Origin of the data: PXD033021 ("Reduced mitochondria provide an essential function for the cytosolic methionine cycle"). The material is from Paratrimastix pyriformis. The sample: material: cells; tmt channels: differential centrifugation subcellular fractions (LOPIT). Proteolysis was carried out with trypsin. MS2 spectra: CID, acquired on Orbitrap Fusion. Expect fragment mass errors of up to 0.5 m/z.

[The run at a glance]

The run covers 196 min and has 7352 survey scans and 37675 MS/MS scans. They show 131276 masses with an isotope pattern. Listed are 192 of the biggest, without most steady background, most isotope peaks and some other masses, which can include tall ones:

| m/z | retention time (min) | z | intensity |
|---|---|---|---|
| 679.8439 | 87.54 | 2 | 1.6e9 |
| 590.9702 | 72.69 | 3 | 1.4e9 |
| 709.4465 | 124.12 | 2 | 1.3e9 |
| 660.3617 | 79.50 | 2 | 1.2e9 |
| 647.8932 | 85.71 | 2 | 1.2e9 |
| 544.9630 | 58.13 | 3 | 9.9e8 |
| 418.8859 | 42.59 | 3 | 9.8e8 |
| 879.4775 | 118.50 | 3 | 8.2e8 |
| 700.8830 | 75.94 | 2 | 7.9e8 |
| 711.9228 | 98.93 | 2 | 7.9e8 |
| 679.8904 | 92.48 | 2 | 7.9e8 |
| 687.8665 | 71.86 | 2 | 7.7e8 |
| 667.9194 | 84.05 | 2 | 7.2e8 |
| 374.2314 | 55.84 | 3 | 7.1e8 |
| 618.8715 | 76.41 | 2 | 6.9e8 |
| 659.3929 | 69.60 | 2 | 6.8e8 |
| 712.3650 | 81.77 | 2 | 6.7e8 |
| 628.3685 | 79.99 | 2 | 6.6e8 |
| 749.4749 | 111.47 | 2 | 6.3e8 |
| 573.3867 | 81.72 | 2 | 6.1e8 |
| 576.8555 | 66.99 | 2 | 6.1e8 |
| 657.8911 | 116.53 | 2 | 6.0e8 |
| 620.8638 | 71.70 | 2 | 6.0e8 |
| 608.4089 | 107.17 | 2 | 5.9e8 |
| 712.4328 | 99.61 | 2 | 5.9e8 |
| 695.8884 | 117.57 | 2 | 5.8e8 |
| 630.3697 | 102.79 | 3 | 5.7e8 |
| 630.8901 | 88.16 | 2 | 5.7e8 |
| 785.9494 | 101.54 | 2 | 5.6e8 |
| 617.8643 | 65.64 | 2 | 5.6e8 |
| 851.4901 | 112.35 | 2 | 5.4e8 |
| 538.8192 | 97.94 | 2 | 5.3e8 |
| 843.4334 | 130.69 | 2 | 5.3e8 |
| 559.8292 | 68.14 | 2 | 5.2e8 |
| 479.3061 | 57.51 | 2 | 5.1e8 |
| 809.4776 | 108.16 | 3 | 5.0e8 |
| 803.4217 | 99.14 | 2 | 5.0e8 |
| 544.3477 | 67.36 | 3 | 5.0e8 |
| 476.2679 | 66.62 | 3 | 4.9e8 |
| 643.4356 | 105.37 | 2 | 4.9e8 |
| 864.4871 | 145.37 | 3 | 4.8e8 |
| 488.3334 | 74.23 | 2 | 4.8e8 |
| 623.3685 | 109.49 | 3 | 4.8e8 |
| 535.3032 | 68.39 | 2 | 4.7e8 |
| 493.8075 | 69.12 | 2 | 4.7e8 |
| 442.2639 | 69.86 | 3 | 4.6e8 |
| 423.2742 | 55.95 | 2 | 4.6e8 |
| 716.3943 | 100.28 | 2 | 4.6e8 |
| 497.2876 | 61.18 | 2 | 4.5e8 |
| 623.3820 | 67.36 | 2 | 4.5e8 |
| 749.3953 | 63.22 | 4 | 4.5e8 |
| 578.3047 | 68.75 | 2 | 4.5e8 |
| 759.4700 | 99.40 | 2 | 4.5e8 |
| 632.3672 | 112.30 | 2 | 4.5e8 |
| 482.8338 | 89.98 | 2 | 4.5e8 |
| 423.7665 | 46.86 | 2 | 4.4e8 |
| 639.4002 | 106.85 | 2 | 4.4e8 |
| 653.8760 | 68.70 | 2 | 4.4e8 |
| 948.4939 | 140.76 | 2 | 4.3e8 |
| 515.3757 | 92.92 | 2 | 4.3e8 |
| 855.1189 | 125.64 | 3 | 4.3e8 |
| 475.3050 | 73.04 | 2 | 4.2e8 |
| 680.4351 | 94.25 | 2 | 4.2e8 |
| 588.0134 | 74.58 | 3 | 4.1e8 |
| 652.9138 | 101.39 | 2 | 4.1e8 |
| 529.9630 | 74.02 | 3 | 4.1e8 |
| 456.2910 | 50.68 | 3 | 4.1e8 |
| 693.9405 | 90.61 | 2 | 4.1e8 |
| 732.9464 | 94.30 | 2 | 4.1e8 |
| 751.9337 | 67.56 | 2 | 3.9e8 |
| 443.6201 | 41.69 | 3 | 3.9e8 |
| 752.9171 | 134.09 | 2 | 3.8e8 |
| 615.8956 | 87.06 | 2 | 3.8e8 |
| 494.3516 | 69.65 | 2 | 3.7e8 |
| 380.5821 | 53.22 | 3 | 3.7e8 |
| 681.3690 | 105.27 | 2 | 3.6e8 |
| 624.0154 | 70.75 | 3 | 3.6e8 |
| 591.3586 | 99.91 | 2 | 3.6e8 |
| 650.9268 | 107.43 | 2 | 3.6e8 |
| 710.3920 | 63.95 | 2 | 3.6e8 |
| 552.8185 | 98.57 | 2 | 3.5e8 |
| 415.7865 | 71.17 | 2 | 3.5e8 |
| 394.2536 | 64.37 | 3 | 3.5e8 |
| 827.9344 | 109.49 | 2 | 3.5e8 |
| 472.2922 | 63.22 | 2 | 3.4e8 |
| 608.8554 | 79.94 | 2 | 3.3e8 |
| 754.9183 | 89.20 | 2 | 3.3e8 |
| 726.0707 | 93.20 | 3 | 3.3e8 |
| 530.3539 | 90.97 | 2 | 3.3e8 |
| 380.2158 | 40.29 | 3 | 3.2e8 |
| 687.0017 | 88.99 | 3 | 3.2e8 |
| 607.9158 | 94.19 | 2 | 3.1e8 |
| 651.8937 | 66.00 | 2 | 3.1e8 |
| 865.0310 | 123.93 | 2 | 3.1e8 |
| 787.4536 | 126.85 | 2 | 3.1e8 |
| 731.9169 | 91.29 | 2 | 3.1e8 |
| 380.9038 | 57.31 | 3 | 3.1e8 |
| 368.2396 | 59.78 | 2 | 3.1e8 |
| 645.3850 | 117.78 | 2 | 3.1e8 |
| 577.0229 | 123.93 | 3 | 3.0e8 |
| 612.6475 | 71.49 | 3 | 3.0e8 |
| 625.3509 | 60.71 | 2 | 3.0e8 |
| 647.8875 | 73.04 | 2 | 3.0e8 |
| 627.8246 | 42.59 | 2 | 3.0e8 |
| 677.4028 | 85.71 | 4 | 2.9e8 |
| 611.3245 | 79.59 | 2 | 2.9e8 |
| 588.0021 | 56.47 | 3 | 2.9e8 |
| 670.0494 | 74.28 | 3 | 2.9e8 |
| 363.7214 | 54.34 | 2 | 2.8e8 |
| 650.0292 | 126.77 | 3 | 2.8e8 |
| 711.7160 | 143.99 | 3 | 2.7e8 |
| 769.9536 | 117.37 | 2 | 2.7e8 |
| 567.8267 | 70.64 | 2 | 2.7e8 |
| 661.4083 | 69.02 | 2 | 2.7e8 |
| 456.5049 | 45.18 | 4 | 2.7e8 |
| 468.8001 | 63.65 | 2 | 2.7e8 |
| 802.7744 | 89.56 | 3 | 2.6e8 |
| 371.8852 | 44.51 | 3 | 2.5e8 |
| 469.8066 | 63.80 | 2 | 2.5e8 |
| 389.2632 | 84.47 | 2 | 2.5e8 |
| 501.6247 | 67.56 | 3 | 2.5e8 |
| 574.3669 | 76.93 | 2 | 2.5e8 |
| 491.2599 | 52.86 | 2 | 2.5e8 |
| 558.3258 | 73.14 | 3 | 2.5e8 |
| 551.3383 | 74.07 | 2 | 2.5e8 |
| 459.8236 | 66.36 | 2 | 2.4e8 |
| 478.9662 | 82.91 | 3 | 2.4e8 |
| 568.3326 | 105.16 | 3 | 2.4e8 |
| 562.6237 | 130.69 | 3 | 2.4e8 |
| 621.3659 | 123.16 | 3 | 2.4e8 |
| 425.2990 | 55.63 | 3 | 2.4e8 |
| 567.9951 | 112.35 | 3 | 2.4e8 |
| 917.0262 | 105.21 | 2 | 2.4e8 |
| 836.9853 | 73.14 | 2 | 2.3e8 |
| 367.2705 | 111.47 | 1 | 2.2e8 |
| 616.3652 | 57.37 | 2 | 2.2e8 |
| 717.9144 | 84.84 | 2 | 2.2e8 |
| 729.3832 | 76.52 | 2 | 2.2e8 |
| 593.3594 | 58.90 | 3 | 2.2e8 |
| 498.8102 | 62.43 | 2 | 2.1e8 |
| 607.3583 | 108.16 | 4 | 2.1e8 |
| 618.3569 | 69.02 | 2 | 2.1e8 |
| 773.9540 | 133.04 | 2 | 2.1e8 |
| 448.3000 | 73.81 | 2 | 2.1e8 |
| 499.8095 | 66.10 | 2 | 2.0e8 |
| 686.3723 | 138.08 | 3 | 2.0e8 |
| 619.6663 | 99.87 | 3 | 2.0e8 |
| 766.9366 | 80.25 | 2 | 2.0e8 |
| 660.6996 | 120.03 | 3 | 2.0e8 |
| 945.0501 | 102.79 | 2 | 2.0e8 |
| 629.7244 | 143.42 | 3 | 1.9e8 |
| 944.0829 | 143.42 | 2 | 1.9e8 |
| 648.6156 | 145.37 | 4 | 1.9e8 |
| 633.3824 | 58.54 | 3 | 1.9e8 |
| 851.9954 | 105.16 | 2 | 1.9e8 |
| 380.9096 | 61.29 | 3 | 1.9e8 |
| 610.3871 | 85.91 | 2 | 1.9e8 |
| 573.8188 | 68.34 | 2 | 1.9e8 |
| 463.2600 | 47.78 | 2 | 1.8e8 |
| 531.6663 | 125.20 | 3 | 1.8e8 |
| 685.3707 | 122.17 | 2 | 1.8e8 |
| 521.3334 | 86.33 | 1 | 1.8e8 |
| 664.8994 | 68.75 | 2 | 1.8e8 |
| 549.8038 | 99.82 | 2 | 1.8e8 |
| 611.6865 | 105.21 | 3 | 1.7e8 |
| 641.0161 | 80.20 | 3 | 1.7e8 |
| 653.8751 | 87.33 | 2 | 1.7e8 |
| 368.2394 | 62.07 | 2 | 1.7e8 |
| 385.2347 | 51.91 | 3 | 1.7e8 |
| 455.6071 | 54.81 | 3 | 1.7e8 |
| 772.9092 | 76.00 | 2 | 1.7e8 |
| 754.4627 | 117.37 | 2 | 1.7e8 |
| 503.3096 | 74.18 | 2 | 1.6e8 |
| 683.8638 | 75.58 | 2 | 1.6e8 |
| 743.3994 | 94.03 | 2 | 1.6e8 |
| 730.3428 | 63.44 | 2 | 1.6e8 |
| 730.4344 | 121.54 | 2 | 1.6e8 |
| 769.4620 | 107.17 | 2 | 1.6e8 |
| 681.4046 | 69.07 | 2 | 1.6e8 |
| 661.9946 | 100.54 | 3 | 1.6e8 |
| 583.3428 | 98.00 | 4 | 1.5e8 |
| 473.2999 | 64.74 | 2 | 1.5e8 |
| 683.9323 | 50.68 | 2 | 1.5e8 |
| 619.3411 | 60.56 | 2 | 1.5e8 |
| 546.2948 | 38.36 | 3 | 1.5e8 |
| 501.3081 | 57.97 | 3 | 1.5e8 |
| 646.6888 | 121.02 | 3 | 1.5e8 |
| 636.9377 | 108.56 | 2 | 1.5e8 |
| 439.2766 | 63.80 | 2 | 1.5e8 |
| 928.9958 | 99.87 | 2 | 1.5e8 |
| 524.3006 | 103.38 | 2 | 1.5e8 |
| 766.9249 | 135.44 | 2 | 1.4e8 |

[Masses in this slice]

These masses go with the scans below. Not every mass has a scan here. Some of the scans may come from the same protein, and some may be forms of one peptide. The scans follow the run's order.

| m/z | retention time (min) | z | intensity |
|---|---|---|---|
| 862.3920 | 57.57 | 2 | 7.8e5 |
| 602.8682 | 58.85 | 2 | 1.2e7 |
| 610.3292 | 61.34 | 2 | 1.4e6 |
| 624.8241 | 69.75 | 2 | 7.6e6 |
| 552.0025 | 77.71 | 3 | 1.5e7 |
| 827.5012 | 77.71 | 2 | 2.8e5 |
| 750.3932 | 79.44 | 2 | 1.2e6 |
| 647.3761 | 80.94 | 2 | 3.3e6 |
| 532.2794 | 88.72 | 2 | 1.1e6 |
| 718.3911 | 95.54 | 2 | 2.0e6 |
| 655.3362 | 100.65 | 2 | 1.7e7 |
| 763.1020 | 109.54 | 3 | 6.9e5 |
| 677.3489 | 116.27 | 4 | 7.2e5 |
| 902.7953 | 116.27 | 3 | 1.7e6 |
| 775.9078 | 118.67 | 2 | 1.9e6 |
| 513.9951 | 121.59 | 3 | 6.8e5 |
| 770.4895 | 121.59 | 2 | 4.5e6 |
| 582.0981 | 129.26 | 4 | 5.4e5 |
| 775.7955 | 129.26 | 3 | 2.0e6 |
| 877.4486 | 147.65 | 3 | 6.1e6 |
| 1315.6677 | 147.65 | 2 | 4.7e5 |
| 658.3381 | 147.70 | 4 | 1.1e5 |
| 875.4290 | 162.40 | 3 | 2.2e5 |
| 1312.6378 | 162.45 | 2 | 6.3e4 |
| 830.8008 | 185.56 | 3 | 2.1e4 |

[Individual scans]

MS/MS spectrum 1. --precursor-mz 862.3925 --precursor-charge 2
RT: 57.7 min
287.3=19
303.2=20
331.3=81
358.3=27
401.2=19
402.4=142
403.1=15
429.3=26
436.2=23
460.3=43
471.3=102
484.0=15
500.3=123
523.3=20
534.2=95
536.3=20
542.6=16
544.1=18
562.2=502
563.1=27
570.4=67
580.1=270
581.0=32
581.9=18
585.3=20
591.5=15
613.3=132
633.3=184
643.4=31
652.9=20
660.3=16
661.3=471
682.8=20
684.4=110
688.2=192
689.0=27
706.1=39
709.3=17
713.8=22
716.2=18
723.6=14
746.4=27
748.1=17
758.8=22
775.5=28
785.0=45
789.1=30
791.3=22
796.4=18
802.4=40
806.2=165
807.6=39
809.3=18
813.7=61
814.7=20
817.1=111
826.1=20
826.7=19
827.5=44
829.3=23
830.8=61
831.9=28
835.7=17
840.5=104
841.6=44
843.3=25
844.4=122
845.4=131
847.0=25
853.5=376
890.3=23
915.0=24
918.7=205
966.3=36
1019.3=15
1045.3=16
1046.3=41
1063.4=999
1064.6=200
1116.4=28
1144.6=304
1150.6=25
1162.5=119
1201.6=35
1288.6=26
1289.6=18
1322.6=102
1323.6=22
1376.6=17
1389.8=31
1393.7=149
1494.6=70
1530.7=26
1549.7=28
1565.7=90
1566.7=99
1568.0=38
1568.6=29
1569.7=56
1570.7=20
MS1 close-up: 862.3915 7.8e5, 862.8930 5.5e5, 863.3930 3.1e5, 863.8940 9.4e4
Proposed sequence: (tmt)-TAC(cam)VPC(cam)PEGSTC(cam)R
Reliability: 99%
Protein: Tyrosine-protein kinase ephrin type A/B receptor-like domain-containing protein (PAPYR_10090, A0ABQ8U6M8)
Interpreted peaks: 303.2 = a1, 331.3 = b1, 402.4 = b2, 436.2 = y3, 523.3 = y4, 534.2 = a3, 562.2 = b3, 563.1 = b3 13C, 580.1 = y5, 581.0 = y5 13C, 633.3 = a4, 643.4 = b4-18, 661.3 = b4, 806.2 = y7, 853.5 = precursor-18^2+, 918.7 = b6, 966.3 = y8, 1063.4 = y9, 1064.6 = y9 13C, 1144.6 = b8, 1162.5 = y10, 1201.6 = b9, 1288.6 = b10, 1289.6 = b10 13C, 1322.6 = y11, 1323.6 = y11 13C, 1389.8 = b11, 1393.7 = y12, 1549.7 = b12

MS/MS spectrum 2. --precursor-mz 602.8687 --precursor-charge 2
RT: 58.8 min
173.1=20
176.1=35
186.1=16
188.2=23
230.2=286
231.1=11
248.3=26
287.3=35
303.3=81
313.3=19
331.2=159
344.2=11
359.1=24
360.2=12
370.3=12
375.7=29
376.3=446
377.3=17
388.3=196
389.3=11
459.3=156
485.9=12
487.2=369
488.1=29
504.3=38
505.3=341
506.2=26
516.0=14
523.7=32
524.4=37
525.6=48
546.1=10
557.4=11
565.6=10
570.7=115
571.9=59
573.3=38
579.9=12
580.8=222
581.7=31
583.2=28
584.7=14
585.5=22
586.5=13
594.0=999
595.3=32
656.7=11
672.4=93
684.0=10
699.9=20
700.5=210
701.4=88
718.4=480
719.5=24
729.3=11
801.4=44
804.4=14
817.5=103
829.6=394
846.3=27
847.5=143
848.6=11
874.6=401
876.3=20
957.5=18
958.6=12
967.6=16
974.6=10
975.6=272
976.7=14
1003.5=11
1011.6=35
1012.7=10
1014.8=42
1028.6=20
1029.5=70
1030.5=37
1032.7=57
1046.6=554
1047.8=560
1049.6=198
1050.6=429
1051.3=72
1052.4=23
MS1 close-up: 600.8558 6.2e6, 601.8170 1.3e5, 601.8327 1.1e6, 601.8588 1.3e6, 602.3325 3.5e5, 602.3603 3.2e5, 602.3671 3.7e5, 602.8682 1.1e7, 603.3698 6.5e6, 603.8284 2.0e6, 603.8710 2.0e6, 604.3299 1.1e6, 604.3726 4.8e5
Proposed sequence: (tmt)-TGVNVEK(tmt)
Reliability: 60%
Protein: Ras-related protein Rab-1A (PAPYR_3718, A0ABQ8UNY9), if the peptide is right
Interpreted peaks: 303.3 = a1, 331.2 = b1, 376.3 = y1, 377.3 = y1 13C, 388.3 = b2, 389.3 = b2 13C, 459.3 = a3, 487.2 = b3, 488.1 = b3 13C, 505.3 = y2, 506.2 = y2 13C, 594.0 = precursor-18^2+, 672.4 = a5, 700.5 = b5, 718.4 = y4, 719.5 = y4 13C, 817.5 = y5, 829.6 = b6, 874.6 = y6

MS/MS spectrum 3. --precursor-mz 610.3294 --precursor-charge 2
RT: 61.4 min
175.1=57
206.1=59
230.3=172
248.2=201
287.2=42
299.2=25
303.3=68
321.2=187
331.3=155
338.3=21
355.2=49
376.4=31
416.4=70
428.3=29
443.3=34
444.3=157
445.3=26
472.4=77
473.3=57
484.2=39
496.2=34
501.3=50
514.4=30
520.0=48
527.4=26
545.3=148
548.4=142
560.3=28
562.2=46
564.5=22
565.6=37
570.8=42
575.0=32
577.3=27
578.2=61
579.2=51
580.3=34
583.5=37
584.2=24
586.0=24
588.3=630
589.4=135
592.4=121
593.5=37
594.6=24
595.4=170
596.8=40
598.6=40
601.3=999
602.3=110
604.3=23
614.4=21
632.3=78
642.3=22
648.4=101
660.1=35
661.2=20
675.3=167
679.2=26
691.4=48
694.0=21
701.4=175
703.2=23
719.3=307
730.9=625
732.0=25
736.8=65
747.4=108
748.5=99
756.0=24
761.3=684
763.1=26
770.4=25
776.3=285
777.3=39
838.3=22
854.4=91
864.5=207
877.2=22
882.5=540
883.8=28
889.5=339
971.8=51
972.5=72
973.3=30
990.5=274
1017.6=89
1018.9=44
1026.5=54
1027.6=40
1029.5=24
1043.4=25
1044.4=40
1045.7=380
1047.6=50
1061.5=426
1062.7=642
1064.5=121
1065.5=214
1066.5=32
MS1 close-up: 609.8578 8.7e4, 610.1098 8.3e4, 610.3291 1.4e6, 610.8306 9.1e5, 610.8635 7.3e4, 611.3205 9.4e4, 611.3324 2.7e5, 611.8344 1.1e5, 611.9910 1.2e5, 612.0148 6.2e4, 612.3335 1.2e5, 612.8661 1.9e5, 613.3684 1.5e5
Proposed sequence: (tmt)-TITSSYYR
Reliability: 99%
Protein: Ras-related protein Rab-1A (PAPYR_3718, A0ABQ8UNY9)
Interpreted peaks: 175.1 = y1, 321.2 = y2-17, 331.3 = b1, 444.3 = b2, 484.2 = y3-17, 501.3 = y3, 527.4 = b3-18, 545.3 = b3, 588.3 = y4, 589.4 = y4 13C, 601.3 = precursor-18^2+, 614.4 = b4-18, 632.3 = b4, 675.3 = y5, 701.4 = b5-18, 719.3 = b5, 776.3 = y6, 777.3 = y6 13C, 864.5 = b6-18, 882.5 = b6, 889.5 = y7, 1045.7 = b7

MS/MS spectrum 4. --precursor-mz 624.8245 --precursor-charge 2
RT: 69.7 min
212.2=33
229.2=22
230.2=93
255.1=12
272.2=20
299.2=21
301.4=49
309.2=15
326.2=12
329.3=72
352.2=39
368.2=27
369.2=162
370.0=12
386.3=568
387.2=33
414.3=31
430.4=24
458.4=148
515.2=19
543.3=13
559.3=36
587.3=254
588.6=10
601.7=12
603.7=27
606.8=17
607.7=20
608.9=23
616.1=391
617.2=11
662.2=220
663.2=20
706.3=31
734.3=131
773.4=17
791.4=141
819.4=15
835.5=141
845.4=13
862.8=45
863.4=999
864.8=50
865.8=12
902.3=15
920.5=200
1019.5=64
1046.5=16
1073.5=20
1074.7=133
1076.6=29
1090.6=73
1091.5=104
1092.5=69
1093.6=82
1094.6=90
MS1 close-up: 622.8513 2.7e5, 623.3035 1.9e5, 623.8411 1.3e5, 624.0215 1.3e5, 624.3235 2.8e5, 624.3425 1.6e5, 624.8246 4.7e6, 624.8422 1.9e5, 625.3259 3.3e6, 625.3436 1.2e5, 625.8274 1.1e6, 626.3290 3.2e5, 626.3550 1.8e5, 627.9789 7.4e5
Proposed sequence: (tmt)-VEEFEPNR
Reliability: 99%
Protein: COMPASS component SPP1 (PAPYR_6242, A0ABQ8UI68)
Interpreted peaks: 272.2 = y2-17, 301.4 = a1, 329.3 = b1, 368.2 = y3-18, 369.2 = y3-17, 370.0 = y3-17 13C, 386.3 = y3, 387.2 = y3 13C, 430.4 = a2, 458.4 = b2, 559.3 = a3, 587.3 = b3, 616.1 = precursor-18^2+, 662.2 = y5, 663.2 = y5 13C, 734.3 = b4, 791.4 = y6, 835.5 = a5, 863.4 = b5, 920.5 = y7, 1074.7 = b7

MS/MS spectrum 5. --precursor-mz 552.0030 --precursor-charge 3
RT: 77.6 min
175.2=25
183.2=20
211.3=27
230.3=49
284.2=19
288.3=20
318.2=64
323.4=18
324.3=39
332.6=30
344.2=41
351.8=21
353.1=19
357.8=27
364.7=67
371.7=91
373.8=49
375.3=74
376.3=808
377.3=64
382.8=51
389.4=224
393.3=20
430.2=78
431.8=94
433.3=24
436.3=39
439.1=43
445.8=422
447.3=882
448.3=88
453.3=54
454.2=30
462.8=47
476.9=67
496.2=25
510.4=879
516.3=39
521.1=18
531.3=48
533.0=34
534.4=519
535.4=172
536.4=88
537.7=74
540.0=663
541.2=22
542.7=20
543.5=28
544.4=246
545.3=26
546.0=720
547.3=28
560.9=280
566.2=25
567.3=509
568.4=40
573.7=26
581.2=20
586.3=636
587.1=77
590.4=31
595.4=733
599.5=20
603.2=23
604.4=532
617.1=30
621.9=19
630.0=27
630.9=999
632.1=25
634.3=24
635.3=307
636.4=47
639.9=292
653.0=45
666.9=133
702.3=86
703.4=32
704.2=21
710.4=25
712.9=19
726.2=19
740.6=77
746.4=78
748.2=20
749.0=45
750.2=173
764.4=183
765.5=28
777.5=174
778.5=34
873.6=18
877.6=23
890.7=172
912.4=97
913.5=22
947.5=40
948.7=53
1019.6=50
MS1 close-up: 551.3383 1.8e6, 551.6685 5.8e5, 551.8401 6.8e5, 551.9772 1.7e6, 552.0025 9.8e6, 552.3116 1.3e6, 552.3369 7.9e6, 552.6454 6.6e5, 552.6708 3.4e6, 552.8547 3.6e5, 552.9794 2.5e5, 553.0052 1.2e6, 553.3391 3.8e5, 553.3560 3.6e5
Proposed sequence: (tmt)-HSIPLIETSAK(tmt)
Reliability: 99%
Protein: Ras-related protein Rab-1A (PAPYR_3718, A0ABQ8UNY9)
Interpreted peaks: 376.3 = y1, 377.3 = y1 13C, 382.8 = y5^2+, 389.4 = b5^2+, 436.3 = b2-18, 445.8 = b6^2+, 447.3 = y2, 448.3 = y2 13C, 510.4 = b7^2+, 534.4 = y3, 535.4 = y3 13C, 544.4 = y8^2+, 546.0 = precursor-18^3+, 560.9 = b8^2+, 567.3 = b3, 568.4 = b3 13C, 595.4 = b9-18^2+, 604.4 = b9^2+, 630.9 = b10-18^2+, 635.3 = y4, 639.9 = b10^2+, 764.4 = y5, 765.5 = y5 13C, 777.5 = b5, 778.5 = b5 13C, 877.6 = y6, 1019.6 = b7

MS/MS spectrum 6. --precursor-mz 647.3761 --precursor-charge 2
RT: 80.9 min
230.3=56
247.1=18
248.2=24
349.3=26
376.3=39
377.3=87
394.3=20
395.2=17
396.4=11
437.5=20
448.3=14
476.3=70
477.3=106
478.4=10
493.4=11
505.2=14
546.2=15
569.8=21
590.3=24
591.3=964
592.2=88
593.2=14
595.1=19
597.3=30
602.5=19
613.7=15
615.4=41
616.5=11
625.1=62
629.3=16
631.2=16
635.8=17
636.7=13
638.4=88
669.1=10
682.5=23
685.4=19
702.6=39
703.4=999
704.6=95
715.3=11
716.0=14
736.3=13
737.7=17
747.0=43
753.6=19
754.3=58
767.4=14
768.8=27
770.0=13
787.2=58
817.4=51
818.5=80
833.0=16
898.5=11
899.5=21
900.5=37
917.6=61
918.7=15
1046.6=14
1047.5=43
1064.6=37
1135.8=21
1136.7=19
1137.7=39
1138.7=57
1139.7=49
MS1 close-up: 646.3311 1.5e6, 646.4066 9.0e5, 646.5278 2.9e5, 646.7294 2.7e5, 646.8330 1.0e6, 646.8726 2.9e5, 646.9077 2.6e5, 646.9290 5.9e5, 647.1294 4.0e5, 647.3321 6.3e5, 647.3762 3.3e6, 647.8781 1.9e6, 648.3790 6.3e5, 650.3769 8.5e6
Proposed sequence: (tmt)-FVDPETK(tmt)
Reliability: 99%
Protein: Uncharacterized protein (PAPYR_1817, A0ABQ8UVW0)
Interpreted peaks: 349.3 = a1, 376.3 = y1, 377.3 = b1, 476.3 = b2, 477.3 = y2, 478.4 = y2 13C, 591.3 = b3, 592.2 = b3 13C, 638.4 = precursor-18^2+, 703.4 = y4, 704.6 = y4 13C, 817.4 = b5, 818.5 = y5, 899.5 = y6-18, 917.6 = y6, 918.7 = y6 13C

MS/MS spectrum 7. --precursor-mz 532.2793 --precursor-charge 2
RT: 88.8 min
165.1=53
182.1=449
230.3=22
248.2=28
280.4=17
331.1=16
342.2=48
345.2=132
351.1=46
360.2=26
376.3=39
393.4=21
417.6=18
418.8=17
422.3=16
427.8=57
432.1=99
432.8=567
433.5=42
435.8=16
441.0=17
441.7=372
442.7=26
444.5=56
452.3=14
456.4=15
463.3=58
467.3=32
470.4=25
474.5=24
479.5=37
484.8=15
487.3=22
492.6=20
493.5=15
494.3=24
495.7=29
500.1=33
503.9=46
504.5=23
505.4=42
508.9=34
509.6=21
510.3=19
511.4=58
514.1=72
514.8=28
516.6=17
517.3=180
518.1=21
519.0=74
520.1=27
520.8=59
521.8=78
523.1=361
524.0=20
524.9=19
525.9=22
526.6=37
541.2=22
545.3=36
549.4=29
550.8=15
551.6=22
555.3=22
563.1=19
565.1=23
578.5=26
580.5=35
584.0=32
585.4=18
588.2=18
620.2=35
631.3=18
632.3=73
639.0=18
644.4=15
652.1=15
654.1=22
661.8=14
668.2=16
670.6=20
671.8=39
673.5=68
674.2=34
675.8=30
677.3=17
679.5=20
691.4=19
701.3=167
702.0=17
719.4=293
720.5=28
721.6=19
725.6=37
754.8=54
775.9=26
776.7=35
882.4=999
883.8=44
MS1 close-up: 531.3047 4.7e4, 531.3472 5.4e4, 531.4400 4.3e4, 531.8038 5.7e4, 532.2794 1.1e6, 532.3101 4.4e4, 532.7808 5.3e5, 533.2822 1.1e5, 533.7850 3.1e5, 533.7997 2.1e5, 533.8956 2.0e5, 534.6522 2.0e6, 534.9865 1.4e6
Compared with scan 3, the neutral mass is about 156.10 Da lighter. Recurring here: that scan's b3, b4, b5 and b6. Moved by the same mass: scan 3's y3 to 345.2 (y2 here), y4 to 432.1 (y3 here), y6 to 620.2 (y5 here).
Proposed sequence: (tmt)-TITSSYY
Reliability: 98%
Protein: Ras-related protein Rab-1A (PAPYR_3718, A0ABQ8UNY9)
Interpreted peaks: 182.1 = y1, 345.2 = y2, 432.1 = y3, 517.3 = a3, 523.1 = precursor-18^2+, 545.3 = b3, 620.2 = y5, 632.3 = b4, 701.3 = b5-18, 719.4 = b5, 720.5 = b5 13C, 882.4 = b6

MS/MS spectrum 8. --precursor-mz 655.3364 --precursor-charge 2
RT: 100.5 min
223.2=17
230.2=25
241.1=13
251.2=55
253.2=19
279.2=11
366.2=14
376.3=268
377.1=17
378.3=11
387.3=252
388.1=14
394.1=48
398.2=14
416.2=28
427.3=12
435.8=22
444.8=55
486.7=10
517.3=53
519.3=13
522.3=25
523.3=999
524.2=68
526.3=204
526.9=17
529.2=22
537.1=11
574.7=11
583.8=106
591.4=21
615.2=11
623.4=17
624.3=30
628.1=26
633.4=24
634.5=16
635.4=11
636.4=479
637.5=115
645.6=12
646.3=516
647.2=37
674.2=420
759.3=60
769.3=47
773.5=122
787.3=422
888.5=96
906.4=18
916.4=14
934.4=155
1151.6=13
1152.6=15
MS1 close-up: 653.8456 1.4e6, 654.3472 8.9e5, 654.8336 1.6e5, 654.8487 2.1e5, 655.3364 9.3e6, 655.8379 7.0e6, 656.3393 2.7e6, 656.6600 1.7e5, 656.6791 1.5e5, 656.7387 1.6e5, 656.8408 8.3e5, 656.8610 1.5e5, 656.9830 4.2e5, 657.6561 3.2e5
Proposed sequence: (ac)-TDYDHLFK(tmt)
Reliability: 98%
Protein: Ras-related protein Rab-1A (PAPYR_3718, A0ABQ8UNY9)
Interpreted peaks: 376.3 = y1, 377.1 = y1 13C, 387.3 = y4^2+, 394.1 = a3, 435.8 = y5-18^2+, 444.8 = y5^2+, 517.3 = y6-18^2+, 523.3 = y2, 524.2 = y2 13C, 526.3 = y6^2+, 583.8 = y7^2+, 636.4 = y3, 637.5 = y3 13C, 646.3 = precursor-18^2+, 674.2 = b5, 759.3 = a6, 769.3 = b6-18, 773.5 = y4, 787.3 = b6, 888.5 = y5, 934.4 = b7

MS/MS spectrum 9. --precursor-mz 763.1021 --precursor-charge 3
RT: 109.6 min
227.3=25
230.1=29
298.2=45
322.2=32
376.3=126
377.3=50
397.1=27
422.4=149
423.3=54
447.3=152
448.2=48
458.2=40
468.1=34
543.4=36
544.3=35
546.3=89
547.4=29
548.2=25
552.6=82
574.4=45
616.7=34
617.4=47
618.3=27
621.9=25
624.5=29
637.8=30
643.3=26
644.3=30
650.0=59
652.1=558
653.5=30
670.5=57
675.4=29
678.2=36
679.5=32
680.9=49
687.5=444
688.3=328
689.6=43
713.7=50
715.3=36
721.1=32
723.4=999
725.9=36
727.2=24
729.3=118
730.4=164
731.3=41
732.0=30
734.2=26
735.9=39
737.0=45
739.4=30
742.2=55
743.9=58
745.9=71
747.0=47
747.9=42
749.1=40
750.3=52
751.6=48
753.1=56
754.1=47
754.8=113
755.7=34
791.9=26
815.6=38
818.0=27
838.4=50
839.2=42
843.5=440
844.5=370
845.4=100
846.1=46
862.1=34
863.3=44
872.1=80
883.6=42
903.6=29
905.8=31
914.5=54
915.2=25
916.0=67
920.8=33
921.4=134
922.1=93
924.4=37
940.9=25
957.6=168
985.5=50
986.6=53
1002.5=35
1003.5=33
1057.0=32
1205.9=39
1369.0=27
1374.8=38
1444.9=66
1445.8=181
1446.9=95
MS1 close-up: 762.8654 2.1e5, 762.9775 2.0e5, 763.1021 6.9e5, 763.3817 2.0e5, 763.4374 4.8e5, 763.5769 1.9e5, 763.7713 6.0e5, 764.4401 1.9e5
Proposed sequence: (tmt)-SVGTLTDVTQAAAPEAVAK(tmt)
Reliability: 99%
Protein: COMPASS component SPP1 (PAPYR_6242, A0ABQ8UI68)
Interpreted peaks: 376.3 = y1, 422.4 = y6^2+, 447.3 = y2, 448.2 = y2 13C, 546.3 = y3, 547.4 = y3 13C, 552.6 = b9^2+, 574.4 = b4, 617.4 = y4, 652.1 = b11^2+, 687.5 = b5 or b12^2+, 729.3 = y5-17, 843.5 = y6, 903.6 = b7, 914.5 = y7, 921.4 = b17^2+, 1002.5 = b8, 1444.9 = b13

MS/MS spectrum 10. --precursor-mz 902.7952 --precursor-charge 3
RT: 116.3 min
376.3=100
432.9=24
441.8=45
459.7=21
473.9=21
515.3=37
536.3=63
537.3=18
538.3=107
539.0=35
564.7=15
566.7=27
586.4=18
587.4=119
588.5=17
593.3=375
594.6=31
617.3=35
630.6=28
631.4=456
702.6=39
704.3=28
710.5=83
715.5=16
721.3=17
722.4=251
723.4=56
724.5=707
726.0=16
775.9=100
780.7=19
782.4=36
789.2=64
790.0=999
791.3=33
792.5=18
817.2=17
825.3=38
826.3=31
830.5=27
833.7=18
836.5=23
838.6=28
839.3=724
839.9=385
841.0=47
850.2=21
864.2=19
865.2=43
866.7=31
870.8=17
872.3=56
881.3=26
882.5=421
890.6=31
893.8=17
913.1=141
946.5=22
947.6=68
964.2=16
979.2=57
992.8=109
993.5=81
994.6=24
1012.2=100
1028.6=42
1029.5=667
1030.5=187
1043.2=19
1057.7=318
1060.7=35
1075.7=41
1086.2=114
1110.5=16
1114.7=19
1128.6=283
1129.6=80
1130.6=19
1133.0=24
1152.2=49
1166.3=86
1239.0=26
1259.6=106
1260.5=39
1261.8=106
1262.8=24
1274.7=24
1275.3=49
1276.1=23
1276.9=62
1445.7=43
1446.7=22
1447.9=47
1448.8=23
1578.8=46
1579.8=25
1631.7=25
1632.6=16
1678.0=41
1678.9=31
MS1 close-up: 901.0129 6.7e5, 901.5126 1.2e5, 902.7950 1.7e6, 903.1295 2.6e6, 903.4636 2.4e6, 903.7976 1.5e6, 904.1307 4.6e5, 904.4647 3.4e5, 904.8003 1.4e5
Proposed sequence: (tmt)-K(tmt)PYVEGEWMVFC(cam)EGC(cam)K(tmt)
Reliability: 99%
Protein: COMPASS component SPP1 (PAPYR_6242, A0ABQ8UI68)
Interpreted peaks: 376.3 = y1, 441.8 = y5^2+, 473.9 = b4^2+, 515.3 = y6^2+, 536.3 = y2, 537.3 = y2 13C, 538.3 = b5^2+, 587.4 = b1, 588.5 = b1 13C, 593.3 = y3, 631.4 = b7^2+, 722.4 = y4, 724.5 = b8^2+, 790.0 = b9^2+, 839.3 = b10^2+, 882.5 = y5, 913.1 = b11^2+, 946.5 = b4, 992.8 = b12^2+, 1012.2 = y14^2+, 1029.5 = y6, 1030.5 = y6 13C, 1057.7 = b13^2+, 1060.7 = y15^2+, 1075.7 = b5, 1086.2 = b14^2+, 1128.6 = y7, 1129.6 = y7 13C, 1166.3 = b15^2+, 1259.6 = y8, 1260.5 = y8 13C, 1261.8 = b7, 1262.8 = b7 13C, 1445.7 = y9, 1446.7 = y9 13C, 1447.9 = b8, 1448.8 = b8 13C, 1578.8 = b9, 1579.8 = b9 13C, 1631.7 = y11, 1632.6 = y11 13C, 1678.0 = b10, 1678.9 = b10 13C

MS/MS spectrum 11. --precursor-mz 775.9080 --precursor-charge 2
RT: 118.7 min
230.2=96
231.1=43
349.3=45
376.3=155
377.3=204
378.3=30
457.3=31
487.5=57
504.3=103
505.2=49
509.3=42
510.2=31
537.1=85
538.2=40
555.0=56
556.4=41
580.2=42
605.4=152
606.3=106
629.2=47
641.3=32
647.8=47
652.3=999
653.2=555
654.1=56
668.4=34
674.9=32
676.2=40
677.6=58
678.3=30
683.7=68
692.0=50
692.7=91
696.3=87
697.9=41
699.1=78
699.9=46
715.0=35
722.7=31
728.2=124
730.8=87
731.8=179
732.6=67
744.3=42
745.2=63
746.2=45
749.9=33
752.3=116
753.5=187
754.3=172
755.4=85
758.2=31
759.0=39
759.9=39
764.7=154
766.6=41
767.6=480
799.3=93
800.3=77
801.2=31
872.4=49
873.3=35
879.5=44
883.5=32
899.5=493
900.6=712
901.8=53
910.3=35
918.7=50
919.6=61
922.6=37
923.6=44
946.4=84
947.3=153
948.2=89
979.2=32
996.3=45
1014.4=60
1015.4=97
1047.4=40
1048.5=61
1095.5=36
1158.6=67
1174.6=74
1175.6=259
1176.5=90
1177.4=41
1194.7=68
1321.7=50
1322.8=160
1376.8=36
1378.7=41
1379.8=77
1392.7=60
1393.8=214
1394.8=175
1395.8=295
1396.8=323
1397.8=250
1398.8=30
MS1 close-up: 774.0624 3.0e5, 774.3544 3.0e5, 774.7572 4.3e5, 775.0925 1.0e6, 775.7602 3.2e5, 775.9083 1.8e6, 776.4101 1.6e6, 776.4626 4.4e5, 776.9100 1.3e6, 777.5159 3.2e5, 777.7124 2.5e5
Proposed sequence: (tmt)-FC(cam)DFFTQK(tmt)
Reliability: 99%
Protein: COMPASS component SPP1 (PAPYR_6242, A0ABQ8UI68)
Interpreted peaks: 349.3 = a1, 376.3 = y1, 377.3 = b1, 378.3 = b1 13C, 504.3 = y2, 509.3 = a2, 537.1 = b2, 538.2 = b2 13C, 605.4 = y3, 652.3 = b3, 653.2 = b3 13C, 752.3 = y4, 799.3 = b4, 899.5 = y5, 946.4 = b5, 1047.4 = b6, 1158.6 = b7-17, 1174.6 = y7, 1175.6 = b7, 1176.5 = b7 13C

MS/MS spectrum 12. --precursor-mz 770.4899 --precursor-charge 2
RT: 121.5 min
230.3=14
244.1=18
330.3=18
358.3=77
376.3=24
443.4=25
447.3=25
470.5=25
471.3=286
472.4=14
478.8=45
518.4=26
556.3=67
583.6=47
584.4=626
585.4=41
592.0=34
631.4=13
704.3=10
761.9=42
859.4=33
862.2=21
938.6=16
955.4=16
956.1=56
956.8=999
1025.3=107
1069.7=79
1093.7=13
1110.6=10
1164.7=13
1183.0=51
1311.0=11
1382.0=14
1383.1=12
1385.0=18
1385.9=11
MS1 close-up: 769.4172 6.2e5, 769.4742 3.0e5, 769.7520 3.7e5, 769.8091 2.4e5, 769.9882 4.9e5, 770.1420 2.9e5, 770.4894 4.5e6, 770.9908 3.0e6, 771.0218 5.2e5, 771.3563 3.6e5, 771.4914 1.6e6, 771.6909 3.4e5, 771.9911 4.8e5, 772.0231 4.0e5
Proposed sequence: (tmt)-QLIPPMLAAK(tmt)
Reliability: 99%
Protein: COMPASS component SPP1 (PAPYR_6242, A0ABQ8UI68)
Interpreted peaks: 330.3 = a1, 376.3 = y1, 443.4 = a2, 447.3 = y2, 471.3 = b2, 472.4 = b2 13C, 478.8 = y7^2+, 518.4 = y3, 556.3 = a3, 584.4 = b3, 585.4 = b3 13C, 592.0 = y9^2+, 859.4 = y6, 956.8 = y7, 1069.7 = y8, 1093.7 = b8, 1183.0 = y9

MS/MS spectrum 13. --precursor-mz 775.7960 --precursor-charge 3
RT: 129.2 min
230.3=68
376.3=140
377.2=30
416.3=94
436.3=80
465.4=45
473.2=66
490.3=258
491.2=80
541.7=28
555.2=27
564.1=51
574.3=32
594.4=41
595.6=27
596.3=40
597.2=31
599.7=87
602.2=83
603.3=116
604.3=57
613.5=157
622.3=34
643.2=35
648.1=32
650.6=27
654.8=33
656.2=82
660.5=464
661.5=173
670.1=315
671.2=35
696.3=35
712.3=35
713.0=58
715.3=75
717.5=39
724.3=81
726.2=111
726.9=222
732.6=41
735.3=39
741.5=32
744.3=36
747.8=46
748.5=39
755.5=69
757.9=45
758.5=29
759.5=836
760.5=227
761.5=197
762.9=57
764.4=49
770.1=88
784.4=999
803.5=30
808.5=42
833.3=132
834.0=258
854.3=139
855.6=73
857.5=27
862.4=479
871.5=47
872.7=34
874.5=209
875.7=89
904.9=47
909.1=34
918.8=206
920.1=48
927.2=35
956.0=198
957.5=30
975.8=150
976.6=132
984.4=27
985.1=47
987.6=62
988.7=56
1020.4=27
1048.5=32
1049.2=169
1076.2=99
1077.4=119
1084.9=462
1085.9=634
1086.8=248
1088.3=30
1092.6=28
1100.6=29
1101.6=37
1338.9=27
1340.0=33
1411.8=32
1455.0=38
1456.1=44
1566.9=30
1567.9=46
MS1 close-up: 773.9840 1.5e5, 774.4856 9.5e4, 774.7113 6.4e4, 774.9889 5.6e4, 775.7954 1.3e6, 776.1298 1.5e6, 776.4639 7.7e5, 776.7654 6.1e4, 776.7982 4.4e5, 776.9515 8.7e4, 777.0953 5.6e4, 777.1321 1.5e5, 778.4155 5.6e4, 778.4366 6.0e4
Proposed sequence: (tmt)-GEWLRPGTVLIDVGINK(tmt)
Reliability: 99%
Protein: Bifunctional protein FolD (PAPYR_2026, A0ABQ8UQM9)
Interpreted peaks: 376.3 = y1, 377.2 = y1 13C, 416.3 = b2, 436.3 = b5^2+, 473.2 = y2-17, 490.3 = y2, 491.2 = y2 13C, 574.3 = a3, 602.2 = b3, 603.3 = y3, 613.5 = b9^2+, 660.5 = y4, 661.5 = y4 13C, 670.1 = b10^2+, 726.9 = b11^2+, 759.5 = y5, 760.5 = y5 13C, 770.1 = precursor-18^3+, 784.4 = b12^2+, 833.3 = b13^2+, 857.5 = y6-17, 862.4 = y14^2+ or b14^2+, 871.5 = b5, 872.7 = b5 13C, 874.5 = y6, 875.7 = y6 13C, 918.8 = b15^2+, 956.0 = y15^2+, 975.8 = b16^2+, 987.6 = y7, 1100.6 = y8, 1455.0 = y12, 1566.9 = b12

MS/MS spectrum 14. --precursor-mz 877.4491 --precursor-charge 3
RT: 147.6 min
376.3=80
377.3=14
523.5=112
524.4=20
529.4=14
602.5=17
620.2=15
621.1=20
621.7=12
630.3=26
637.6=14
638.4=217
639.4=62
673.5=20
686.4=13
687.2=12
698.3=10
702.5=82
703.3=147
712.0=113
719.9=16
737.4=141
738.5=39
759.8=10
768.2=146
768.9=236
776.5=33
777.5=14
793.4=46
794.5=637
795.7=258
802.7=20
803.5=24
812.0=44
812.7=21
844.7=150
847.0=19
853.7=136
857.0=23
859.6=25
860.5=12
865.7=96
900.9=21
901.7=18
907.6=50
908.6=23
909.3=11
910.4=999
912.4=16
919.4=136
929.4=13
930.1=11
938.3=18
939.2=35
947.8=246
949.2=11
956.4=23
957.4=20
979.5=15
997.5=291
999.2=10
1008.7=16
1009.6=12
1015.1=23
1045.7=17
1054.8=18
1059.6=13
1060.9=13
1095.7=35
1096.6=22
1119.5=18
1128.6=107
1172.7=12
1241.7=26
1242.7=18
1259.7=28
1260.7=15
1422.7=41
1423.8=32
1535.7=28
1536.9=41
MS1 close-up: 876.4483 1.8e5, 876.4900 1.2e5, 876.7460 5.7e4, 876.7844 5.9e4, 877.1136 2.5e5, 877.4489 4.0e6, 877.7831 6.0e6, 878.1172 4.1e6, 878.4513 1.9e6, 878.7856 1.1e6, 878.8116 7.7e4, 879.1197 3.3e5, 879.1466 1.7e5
Proposed sequence: (tmt)-FADETYTDSYISTIGVDFK(tmt)
Reliability: 99%
Protein: Ras-related protein Rab-1A (PAPYR_3718, A0ABQ8UNY9)
Interpreted peaks: 376.3 = y1, 523.5 = y2, 524.4 = y2 13C, 630.3 = b9^2+, 638.4 = y3, 639.4 = y3 13C, 703.3 = b10-18^2+ or b10-17^2+, 712.0 = b10^2+, 737.4 = y4, 738.5 = y4 13C, 768.2 = b11^2+, 793.4 = b5, 794.5 = y5, 812.0 = b12^2+, 907.6 = y6, 908.6 = y6 13C, 910.4 = b14-18^2+ or y14-18^2+, 919.4 = b14^2+ or y14^2+, 947.8 = b15^2+, 956.4 = b6, 997.5 = b16^2+, 1095.7 = y8, 1096.6 = y8 13C, 1259.7 = b9, 1260.7 = b9 13C, 1422.7 = b10, 1423.8 = b10 13C, 1535.7 = b11

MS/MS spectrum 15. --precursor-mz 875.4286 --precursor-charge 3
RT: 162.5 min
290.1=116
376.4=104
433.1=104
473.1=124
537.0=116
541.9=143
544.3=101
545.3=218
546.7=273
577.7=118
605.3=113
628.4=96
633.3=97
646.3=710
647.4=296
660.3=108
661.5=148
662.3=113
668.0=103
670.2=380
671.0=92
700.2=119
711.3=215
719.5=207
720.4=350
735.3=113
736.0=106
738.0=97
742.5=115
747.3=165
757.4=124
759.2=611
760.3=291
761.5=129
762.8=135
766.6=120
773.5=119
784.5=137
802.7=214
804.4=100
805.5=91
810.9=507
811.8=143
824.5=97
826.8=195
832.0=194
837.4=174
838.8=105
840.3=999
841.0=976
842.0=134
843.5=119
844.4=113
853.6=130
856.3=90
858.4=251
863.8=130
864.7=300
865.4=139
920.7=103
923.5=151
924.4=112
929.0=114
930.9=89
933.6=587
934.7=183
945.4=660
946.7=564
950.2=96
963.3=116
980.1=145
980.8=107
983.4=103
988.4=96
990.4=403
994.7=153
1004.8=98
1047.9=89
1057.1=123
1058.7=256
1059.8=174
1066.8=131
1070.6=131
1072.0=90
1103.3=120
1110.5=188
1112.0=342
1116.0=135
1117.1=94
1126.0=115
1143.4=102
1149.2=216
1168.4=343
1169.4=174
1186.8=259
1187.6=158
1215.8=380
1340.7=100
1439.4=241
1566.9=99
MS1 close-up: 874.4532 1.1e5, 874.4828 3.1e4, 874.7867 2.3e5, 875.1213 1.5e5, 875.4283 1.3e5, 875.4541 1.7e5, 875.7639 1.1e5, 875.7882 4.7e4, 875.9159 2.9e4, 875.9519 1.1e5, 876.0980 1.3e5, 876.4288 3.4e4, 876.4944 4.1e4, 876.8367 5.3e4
Proposed sequence: (tmt)-DVTDSESFNDVQLWLNEIDR
Reliability: 99%
Protein: Ras-related protein Rab-1A (PAPYR_3718, A0ABQ8UNY9)
Interpreted peaks: 290.1 = y2, 545.3 = b3, 646.3 = y5, 647.4 = y5 13C, 660.3 = b4, 670.2 = b10^2+, 747.3 = b5, 759.2 = y6, 760.3 = y6 13C, 840.3 = b13^2+, 858.4 = b6-18, 933.6 = b14^2+, 945.4 = y7, 963.3 = b7, 990.4 = b15^2+, 1058.7 = y8, 1059.8 = y8 13C, 1110.5 = b8, 1112.0 = b17^2+, 1168.4 = b18^2+, 1186.8 = y9, 1187.6 = y9 13C

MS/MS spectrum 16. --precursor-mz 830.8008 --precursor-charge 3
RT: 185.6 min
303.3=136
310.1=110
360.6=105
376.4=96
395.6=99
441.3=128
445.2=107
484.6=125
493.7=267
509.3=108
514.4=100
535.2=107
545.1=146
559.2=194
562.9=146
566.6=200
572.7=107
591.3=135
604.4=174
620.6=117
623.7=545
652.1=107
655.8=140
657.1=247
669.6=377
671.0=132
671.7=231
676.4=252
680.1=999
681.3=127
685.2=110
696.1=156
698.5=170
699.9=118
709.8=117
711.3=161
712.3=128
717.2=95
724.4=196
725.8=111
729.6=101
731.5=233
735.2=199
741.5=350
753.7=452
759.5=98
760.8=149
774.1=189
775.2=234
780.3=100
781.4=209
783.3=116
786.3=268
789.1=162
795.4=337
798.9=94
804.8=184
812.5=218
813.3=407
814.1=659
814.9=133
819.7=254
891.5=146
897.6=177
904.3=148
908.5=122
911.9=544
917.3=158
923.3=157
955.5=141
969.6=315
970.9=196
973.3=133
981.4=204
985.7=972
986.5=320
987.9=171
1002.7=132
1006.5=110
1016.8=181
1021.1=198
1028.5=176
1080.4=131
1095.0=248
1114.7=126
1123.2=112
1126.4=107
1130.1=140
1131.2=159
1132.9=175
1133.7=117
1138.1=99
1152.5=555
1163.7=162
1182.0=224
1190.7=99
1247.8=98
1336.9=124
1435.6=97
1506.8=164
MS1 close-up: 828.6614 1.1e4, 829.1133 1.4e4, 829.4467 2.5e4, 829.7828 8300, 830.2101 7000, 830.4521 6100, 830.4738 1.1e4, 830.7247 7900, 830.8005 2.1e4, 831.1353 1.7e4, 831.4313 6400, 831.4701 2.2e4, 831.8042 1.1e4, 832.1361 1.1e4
Proposed sequence: (tmt)-LLYGPPVFEIFPETLEIAGR
Reliability: 90%
Protein: COMPASS component SPP1 (PAPYR_6242, A0ABQ8UI68)
Interpreted peaks: 303.3 = y3, 545.1 = y5, 591.3 = a3, 623.7 = y11^2+, 676.4 = b4, 680.1 = b10^2+, 753.7 = b11^2+, 759.5 = y7, 917.3 = b14^2+, 969.6 = b7, 985.7 = y9, 986.5 = y9 13C, 1130.1 = b18^2+

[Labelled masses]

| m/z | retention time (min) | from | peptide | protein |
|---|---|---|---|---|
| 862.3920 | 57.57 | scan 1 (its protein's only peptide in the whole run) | (tmt)-TAC(cam)VPC(cam)PEGSTC(cam)R | Tyrosine-protein kinase ephrin type A/B receptor-like domain-containing protein (A0ABQ8U6M8) (rests on one peptide) |
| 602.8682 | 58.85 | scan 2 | (tmt)-TGVNVEK(tmt) (uncertain) | Ras-related protein Rab-1A (A0ABQ8UNY9), if the peptide is right |
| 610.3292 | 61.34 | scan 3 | (tmt)-TITSSYYR | Ras-related protein Rab-1A (A0ABQ8UNY9) |
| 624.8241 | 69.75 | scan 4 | (tmt)-VEEFEPNR | COMPASS component SPP1 (A0ABQ8UI68) |
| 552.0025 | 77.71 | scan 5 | (tmt)-HSIPLIETSAK(tmt) | Ras-related protein Rab-1A (A0ABQ8UNY9) |
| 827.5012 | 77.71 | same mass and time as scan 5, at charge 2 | (tmt)-HSIPLIETSAK(tmt) | Ras-related protein Rab-1A (A0ABQ8UNY9) |
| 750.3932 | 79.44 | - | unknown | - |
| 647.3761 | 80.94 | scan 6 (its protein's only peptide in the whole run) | (tmt)-FVDPETK(tmt) | Uncharacterized protein (A0ABQ8UVW0) (rests on one peptide) |
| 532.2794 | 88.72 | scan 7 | (tmt)-TITSSYY | Ras-related protein Rab-1A (A0ABQ8UNY9) |
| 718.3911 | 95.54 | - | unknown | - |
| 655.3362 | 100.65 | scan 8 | (ac)-TDYDHLFK(tmt) | Ras-related protein Rab-1A (A0ABQ8UNY9) |
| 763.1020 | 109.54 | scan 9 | (tmt)-SVGTLTDVTQAAAPEAVAK(tmt) | COMPASS component SPP1 (A0ABQ8UI68) |
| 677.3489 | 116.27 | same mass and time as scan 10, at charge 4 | (tmt)-K(tmt)PYVEGEWMVFC(cam)EGC(cam)K(tmt) | COMPASS component SPP1 (A0ABQ8UI68) |
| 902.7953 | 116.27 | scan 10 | (tmt)-K(tmt)PYVEGEWMVFC(cam)EGC(cam)K(tmt) | COMPASS component SPP1 (A0ABQ8UI68) |
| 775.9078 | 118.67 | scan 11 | (tmt)-FC(cam)DFFTQK(tmt) | COMPASS component SPP1 (A0ABQ8UI68) |
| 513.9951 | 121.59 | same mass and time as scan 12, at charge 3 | (tmt)-QLIPPMLAAK(tmt) | COMPASS component SPP1 (A0ABQ8UI68) |
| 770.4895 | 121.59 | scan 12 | (tmt)-QLIPPMLAAK(tmt) | COMPASS component SPP1 (A0ABQ8UI68) |
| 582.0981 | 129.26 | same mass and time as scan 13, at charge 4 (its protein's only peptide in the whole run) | (tmt)-GEWLRPGTVLIDVGINK(tmt) | Bifunctional protein FolD (A0ABQ8UQM9) (rests on one peptide) |
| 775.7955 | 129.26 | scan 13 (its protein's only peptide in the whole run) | (tmt)-GEWLRPGTVLIDVGINK(tmt) | Bifunctional protein FolD (A0ABQ8UQM9) (rests on one peptide) |
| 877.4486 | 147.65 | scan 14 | (tmt)-FADETYTDSYISTIGVDFK(tmt) | Ras-related protein Rab-1A (A0ABQ8UNY9) |
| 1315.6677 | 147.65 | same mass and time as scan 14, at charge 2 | (tmt)-FADETYTDSYISTIGVDFK(tmt) | Ras-related protein Rab-1A (A0ABQ8UNY9) |
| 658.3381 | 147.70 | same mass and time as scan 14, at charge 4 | (tmt)-FADETYTDSYISTIGVDFK(tmt) | Ras-related protein Rab-1A (A0ABQ8UNY9) |
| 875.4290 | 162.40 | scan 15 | (tmt)-DVTDSESFNDVQLWLNEIDR | Ras-related protein Rab-1A (A0ABQ8UNY9) |
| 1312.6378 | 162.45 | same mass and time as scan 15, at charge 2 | (tmt)-DVTDSESFNDVQLWLNEIDR | Ras-related protein Rab-1A (A0ABQ8UNY9) |
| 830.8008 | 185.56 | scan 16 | (tmt)-LLYGPPVFEIFPETLEIAGR | COMPASS component SPP1 (A0ABQ8UI68) |

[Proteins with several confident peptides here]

- Scans 3, 5, 7, 8, 14 and 15: 6 peptides of Ras-related protein Rab-1A (PAPYR_3718, A0ABQ8UNY9). These scans cover residues 2-9, 27-45, 71-78, 88-107 and 142-152 of its 201 residues. Scan 2 may belong here too.
- Scans 4, 9, 10, 11, 12 and 16: 6 peptides of COMPASS component SPP1 (PAPYR_6242, A0ABQ8UI68). These scans cover residues 42-49, 56-71, 303-321, 418-437, 484-491 and 535-544 of its 643 residues.